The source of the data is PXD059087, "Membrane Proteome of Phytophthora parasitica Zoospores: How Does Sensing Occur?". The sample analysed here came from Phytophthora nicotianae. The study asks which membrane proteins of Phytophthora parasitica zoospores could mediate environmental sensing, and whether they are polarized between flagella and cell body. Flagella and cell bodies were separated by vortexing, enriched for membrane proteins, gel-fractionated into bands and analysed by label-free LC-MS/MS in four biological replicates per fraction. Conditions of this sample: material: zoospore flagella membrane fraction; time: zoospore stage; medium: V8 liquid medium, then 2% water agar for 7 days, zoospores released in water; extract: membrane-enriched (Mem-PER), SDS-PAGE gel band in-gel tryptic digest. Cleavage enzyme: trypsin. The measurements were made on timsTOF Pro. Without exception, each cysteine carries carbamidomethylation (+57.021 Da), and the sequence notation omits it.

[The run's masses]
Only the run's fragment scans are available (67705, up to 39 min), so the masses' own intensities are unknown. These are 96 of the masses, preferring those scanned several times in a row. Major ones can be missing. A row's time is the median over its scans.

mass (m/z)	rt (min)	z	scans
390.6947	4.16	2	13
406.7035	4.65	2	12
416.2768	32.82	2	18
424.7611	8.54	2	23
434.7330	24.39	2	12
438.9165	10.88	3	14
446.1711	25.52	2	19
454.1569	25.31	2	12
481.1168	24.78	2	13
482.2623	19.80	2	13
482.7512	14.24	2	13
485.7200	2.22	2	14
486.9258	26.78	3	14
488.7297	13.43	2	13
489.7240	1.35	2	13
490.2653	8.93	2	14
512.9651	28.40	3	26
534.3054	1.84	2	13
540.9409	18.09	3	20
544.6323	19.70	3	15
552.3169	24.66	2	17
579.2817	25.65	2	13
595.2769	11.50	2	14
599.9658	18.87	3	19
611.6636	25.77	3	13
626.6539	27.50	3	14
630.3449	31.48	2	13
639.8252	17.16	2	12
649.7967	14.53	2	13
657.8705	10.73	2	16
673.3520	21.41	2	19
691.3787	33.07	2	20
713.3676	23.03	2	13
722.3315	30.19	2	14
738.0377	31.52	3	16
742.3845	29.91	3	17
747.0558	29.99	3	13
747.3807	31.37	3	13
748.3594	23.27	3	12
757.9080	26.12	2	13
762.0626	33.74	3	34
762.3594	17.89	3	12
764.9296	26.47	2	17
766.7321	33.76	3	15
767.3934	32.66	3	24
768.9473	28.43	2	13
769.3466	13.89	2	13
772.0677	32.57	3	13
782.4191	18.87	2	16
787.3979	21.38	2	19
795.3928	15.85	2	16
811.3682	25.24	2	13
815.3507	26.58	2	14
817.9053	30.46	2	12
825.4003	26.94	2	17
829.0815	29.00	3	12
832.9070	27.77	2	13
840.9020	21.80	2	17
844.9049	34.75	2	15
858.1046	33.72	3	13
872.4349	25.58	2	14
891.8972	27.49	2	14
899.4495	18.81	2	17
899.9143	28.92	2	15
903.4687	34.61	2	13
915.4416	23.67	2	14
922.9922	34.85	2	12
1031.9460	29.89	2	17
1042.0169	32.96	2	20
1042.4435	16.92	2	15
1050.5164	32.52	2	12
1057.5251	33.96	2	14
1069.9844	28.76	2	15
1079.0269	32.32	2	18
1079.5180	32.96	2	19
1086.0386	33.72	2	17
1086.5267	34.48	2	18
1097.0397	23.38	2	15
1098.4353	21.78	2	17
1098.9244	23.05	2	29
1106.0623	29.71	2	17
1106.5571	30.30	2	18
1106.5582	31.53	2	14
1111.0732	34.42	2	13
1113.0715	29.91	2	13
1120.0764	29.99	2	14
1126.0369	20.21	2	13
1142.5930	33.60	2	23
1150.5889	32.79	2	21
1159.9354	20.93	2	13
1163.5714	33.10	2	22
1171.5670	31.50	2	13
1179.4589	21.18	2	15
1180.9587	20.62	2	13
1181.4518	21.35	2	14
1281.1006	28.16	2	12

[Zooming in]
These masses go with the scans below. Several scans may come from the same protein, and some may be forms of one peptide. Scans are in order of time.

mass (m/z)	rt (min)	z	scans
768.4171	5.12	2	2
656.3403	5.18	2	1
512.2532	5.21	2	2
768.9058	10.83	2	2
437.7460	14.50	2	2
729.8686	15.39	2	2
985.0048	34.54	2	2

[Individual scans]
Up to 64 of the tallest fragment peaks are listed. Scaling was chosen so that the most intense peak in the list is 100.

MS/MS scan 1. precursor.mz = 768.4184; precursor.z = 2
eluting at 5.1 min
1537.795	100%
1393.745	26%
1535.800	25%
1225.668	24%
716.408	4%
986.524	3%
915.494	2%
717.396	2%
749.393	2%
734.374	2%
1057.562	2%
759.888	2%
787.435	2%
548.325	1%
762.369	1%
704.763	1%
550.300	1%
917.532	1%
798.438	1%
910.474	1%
Leading candidate: AAPAPAAAQAPAQTTAK
Match confidence: high, 90%
Peak labels:
- 1393.745: y15
- 1225.668: y13
- 716.408: y7
- 986.524: y10
- 915.494: y9
- 749.393: b9
- 1057.562: y11
- 759.888: parent-NH3^2
- 787.435: y8
- 550.300: b7

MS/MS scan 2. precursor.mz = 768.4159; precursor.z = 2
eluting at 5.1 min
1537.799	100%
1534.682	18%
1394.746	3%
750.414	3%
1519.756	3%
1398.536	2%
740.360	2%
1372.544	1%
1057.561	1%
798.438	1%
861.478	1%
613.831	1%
Leading candidate: AAPAPAAAQAPAQTTAK
Match confidence: low, 60%
Peak labels:
- 1057.561: y11

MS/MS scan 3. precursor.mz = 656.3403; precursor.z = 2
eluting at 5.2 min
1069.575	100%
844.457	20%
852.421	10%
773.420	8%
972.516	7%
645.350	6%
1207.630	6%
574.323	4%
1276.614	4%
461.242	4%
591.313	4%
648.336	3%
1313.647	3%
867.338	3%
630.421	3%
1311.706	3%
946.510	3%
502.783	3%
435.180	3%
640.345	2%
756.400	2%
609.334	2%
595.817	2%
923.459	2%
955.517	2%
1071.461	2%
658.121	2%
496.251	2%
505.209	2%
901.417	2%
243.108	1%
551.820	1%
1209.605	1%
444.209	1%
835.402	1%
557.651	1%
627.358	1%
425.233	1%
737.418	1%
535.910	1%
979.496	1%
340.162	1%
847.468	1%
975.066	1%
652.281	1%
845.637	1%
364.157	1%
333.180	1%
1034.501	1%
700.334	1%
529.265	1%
Leading candidate: NQPQAQALQDAK
Match confidence: very high, 99%
Peak labels:
- 1069.575: y10
- 844.457: y8
- 773.420: y7
- 972.516: y9
- 645.350: y6
- 574.323: y5
- 461.242: y4
- 756.400: y7-NH3
- 496.251: int(PQAQA)
- 243.108: b2
- 444.209: y4-NH3
- 627.358: y6-H2O
- 979.496: b9
- 340.162: b3
- 333.180: y3

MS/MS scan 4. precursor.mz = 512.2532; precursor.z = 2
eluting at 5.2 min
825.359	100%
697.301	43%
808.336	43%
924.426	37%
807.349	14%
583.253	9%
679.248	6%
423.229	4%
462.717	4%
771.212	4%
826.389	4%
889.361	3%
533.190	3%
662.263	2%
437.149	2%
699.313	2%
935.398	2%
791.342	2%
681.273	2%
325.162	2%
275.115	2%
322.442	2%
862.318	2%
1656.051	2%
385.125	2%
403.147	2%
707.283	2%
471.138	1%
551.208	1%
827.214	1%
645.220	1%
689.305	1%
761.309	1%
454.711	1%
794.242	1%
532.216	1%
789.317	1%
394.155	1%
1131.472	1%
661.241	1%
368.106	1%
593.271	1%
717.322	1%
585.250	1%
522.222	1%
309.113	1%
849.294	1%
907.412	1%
Leading candidate: VVQNCFEK
Match confidence: very high, 99%
Peak labels:
- 825.359: y6
- 697.301: y5
- 808.336: y6-NH3
- 924.426: y7
- 807.349: y6-H2O
- 583.253: y4
- 423.229: y3
- 462.717: y7^2
- 437.149: int(CFE)

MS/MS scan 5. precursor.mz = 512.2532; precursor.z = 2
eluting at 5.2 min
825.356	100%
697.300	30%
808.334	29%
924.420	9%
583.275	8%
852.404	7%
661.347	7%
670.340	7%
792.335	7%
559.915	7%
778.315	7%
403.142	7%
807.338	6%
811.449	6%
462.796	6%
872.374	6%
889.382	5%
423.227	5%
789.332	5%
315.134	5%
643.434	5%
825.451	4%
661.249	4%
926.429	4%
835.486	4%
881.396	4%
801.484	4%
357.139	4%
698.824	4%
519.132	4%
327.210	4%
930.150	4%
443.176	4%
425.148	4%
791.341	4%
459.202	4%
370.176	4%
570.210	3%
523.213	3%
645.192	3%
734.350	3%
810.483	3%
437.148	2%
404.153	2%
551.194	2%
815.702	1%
Same precursor as scan 4 and at about the same time. The peaks in common include scan 4's y3, y5, y6 and y7.
Leading candidate: VVQNCFEK
Match confidence: very high, 98%
Peak labels:
- 825.356: y6
- 697.300: y5
- 808.334: y6-NH3
- 924.420: y7
- 583.275: b5-H2O
- 403.142: int(QNC)
- 807.338: y6-H2O
- 423.227: y3
- 437.148: int(CFE)
- 551.194: int(NCFE)

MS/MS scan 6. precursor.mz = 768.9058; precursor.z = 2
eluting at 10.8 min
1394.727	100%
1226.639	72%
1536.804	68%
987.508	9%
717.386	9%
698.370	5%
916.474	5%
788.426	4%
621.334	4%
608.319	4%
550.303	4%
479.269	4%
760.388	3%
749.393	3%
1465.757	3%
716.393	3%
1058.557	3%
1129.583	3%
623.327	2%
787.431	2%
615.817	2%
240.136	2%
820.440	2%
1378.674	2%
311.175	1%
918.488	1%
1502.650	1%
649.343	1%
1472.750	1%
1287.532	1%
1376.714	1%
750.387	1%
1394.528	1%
Compared with scan 1, this peptide measures about 0.97 Da heavier. Shared peaks include scan 1's b7 and b9. Shifted by that mass: scan 1's y7 to 717.386, y8 to 788.426, y9 to 916.474, y10 to 987.508, y11 to 1058.557.
Leading candidate: AAPAPAAAQAPAQ(deam)TTAK
Match confidence: high, 85%
Peak labels:
- 1394.727: y15
- 1226.639: y13
- 1536.804: parent
- 987.508: y10
- 717.386: y7
- 916.474: y9
- 788.426: y8
- 621.334: b8
- 550.303: b7
- 479.269: b6
- 760.388: parent-NH3^2
- 749.393: b9
- 1465.757: y16
- 1058.557: y11
- 1129.583: y12
- 240.136: b3
- 820.440: b10
- 311.175: b4
- 649.343: y14^2
- 1376.714: y15-H2O

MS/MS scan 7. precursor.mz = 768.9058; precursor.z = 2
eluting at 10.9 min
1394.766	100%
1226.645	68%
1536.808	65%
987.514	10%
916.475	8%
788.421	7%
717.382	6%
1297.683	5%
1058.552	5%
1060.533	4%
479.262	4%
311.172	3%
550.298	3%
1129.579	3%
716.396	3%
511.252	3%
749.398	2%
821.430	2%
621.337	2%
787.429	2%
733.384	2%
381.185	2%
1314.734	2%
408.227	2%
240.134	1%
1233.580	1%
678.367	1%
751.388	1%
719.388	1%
Same precursor as scan 6 and at about the same time. The peaks in common include that scan's b9, y7, y8, y9, y10, y11, y12 and y13.
Leading candidate: AAPAPAAAQAPAQ(deam)TTAK
Match confidence: moderate, 70%
Other possibilities: AAPAPAAAQ(deam)APAQTTAK, very low, 15%
Peak labels under the best match:
- 1226.645: y13
- 1536.808: parent
- 987.514: y10
- 916.475: y9
- 788.421: y8
- 717.382: y7
- 1297.683: y14
- 1058.552: y11
- 479.262: b6
- 311.172: b4
- 550.298: b7
- 1129.579: y12
- 749.398: b9
- 621.337: b8
- 733.384: y16^2
- 408.227: b5
- 240.134: b3

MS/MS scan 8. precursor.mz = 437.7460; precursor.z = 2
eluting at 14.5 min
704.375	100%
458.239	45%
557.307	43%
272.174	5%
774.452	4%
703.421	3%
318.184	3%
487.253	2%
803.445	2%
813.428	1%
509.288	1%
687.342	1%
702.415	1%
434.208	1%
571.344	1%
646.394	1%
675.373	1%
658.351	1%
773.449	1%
Leading candidate: AVFVGEPR
Match confidence: very high, 99%
Peak labels:
- 704.375: y6
- 458.239: y4
- 557.307: y5
- 272.174: y2
- 318.184: b3
- 803.445: y7
- 687.342: y6-NH3

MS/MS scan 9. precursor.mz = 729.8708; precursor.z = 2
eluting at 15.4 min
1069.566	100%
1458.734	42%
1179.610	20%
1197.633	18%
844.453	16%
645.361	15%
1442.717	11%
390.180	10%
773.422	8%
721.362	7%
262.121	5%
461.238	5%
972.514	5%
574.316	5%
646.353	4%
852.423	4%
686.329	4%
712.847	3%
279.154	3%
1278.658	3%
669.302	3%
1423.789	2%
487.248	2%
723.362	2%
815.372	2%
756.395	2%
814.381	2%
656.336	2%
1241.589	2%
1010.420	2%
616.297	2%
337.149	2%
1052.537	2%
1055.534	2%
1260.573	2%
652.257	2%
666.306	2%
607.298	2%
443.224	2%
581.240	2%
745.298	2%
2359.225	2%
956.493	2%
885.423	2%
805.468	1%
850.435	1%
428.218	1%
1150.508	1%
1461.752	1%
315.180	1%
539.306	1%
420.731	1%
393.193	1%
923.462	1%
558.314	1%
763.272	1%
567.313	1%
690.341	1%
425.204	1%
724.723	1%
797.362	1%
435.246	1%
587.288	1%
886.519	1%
Against scan 3, this peptide measures about 147.06 Da heavier. Recurring here: scan 3's y4, y5, y6, y7, y8, y9 and y10.
Leading candidate: FNQPQAQALQDAK
Match confidence: very high, 99%
Peak labels:
- 1069.566: y10
- 1458.734: parent
- 1179.610: y11-H2O
- 1197.633: y11
- 844.453: y8
- 645.361: y6
- 390.180: b3
- 773.422: y7
- 721.362: parent-NH3^2
- 262.121: b2
- 461.238: y4
- 972.514: y9
- 574.316: y5
- 686.329: b6
- 669.302: b6-NH3
- 756.395: y7-NH3
- 814.381: b7
- 656.336: y12^2
- 1241.589: b11
- 1052.537: y10-NH3
- 443.224: y4-H2O
- 885.423: b8
- 428.218: int(ALQD)
- 797.362: b7-NH3

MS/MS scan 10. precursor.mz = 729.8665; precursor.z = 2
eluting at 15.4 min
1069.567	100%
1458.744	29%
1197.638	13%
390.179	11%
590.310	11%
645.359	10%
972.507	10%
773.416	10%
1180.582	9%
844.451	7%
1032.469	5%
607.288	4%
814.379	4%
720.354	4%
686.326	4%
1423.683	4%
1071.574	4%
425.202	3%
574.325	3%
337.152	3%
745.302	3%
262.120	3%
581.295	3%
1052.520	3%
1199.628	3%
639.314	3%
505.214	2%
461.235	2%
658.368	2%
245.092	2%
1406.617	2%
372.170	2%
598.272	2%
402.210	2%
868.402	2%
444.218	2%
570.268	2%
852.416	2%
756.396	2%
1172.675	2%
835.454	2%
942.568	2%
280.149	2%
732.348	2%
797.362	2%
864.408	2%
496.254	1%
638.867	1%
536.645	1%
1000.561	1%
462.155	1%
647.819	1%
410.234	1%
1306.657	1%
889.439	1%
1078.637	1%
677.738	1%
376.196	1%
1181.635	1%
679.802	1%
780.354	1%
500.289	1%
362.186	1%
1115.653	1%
The same precursor as scan 9 and at about the same time. Recurring here: scan 9's y4, y5, y6, y7, y8, y9, y10 and y11.
Leading candidate: FNQPQAQALQDAK
Match confidence: high, 90%
Peak labels:
- 1069.567: y10
- 1458.744: parent
- 1197.638: y11
- 390.179: b3
- 590.310: y11-H2O^2
- 645.359: y6
- 972.507: y9
- 773.416: y7
- 1180.582: y11-NH3
- 844.451: y8
- 814.379: b7
- 686.326: b6
- 574.325: y5
- 262.120: b2
- 1052.520: y10-NH3
- 461.235: y4
- 245.092: b2-NH3
- 372.170: b3-H2O
- 598.272: b5-NH3
- 868.402: b8-NH3
- 756.396: y7-NH3
- 797.362: b7-NH3
- 496.254: int(PQAQA)
- 647.819: y12-NH3^2
- 362.186: a3

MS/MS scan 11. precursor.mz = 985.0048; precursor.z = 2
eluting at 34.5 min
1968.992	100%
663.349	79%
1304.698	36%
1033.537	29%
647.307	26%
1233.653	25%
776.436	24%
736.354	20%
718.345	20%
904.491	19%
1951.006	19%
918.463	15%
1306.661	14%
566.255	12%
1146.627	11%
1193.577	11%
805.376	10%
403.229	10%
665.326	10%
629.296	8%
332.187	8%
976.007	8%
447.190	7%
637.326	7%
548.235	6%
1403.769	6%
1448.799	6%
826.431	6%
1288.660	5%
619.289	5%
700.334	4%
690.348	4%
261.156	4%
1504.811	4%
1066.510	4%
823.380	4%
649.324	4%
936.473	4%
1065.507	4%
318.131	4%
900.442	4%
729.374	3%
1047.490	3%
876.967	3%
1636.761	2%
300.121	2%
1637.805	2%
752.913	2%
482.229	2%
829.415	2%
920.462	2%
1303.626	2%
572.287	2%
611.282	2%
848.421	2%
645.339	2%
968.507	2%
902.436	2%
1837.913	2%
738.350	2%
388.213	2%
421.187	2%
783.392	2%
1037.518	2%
Leading candidate: SETFTVASLEQLPYAANK
Match confidence: very high, 99%
Peak labels:
- 1968.992: parent
- 663.349: y6
- 1304.698: y12
- 1033.537: y9
- 647.307: b6-H2O
- 1233.653: y11
- 776.436: y7
- 736.354: b7
- 718.345: b7-H2O
- 904.491: y8
- 918.463: b9-H2O
- 1306.661: b12
- 566.255: b5
- 1146.627: y10
- 1193.577: b11
- 805.376: b8-H2O
- 403.229: y4
- 665.326: b6
- 332.187: y3
- 976.007: parent-H2O^2
- 447.190: b4-H2O
- 637.326: a6
- 548.235: b5-H2O
- 1403.769: y13
- 826.431: y15^2
- 1288.660: b12-H2O
- 261.156: y2
- 1504.811: y14
- 1066.510: b10 iso1
- 823.380: b8
- 936.473: b9
- 1065.507: b10
- 318.131: b3
- 1047.490: b10-H2O
- 876.967: y16^2
- 300.121: b3-H2O
- 1637.805: b15
- 752.913: y14^2
- 1037.518: a10

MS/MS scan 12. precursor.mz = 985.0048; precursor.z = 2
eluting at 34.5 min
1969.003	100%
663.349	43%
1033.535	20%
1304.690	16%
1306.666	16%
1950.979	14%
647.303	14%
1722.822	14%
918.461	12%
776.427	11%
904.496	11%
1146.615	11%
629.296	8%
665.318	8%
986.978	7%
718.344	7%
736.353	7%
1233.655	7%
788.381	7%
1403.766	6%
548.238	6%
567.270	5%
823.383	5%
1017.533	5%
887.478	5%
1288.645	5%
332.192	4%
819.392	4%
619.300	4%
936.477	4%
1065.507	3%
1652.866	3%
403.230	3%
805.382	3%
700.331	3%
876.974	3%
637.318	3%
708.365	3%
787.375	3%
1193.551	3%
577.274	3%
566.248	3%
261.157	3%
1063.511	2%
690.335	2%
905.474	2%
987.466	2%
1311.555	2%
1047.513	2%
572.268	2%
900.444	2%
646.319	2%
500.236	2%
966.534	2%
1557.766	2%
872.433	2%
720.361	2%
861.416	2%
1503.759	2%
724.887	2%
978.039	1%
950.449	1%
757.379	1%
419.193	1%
The same precursor as scan 11 and at about the same time. The peaks in common include scan 11's y7, y8, y9, y10, y11, y12, y13 and y16^2.
Leading candidate: SETFTVASLEQLPYAANK
Match confidence: very high, 99%
Peak labels:
- 1969.003: parent
- 663.349: y6
- 1033.535: y9
- 1304.690: y12
- 1306.666: b12
- 647.303: b6-H2O
- 918.461: b9-H2O
- 776.427: y7
- 904.496: y8
- 1146.615: y10
- 665.318: b6
- 718.344: b7-H2O
- 736.353: b7
- 1233.655: y11
- 1403.766: y13
- 548.238: b5-H2O
- 823.383: b8
- 887.478: y8-NH3
- 1288.645: b12-H2O
- 332.192: y3
- 936.477: b9
- 1065.507: b10
- 403.230: y4
- 805.382: b8-H2O
- 876.974: y16^2
- 637.318: a6
- 1193.551: b11
- 566.248: b5
- 261.157: y2
- 1047.513: b10-H2O
- 646.319: y6-NH3

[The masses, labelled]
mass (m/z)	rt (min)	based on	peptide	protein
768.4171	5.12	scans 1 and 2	AAPAPAAAQAPAQTTAK	6,7-dimethyl-8-ribityllumazine synthase (W2FP97)
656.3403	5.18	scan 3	NQPQAQALQDAK	6,7-dimethyl-8-ribityllumazine synthase (W2FP97)
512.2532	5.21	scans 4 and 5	VVQNCFEK	6,7-dimethyl-8-ribityllumazine synthase (W2FP97)
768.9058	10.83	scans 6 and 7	AAPAPAAAQAPAQ(deam)TTAK	6,7-dimethyl-8-ribityllumazine synthase (W2FP97)
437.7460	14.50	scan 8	AVFVGEPR	6,7-dimethyl-8-ribityllumazine synthase (W2FP97)
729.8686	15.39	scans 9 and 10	FNQPQAQALQDAK	6,7-dimethyl-8-ribityllumazine synthase (W2FP97)
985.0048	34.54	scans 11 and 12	SETFTVASLEQLPYAANK	6,7-dimethyl-8-ribityllumazine synthase (W2FP97)

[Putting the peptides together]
- Scans 1, 3, 4, 5, 6, 7, 8, 9, 10, 11 and 12: 6 peptides of 6,7-dimethyl-8-ribityllumazine synthase (L914_20789, W2FP97). These scans cover residues 45-57, 63-79, 102-109, 117-134 and 182-189 of its 220 residues. Scan 2 may belong here too.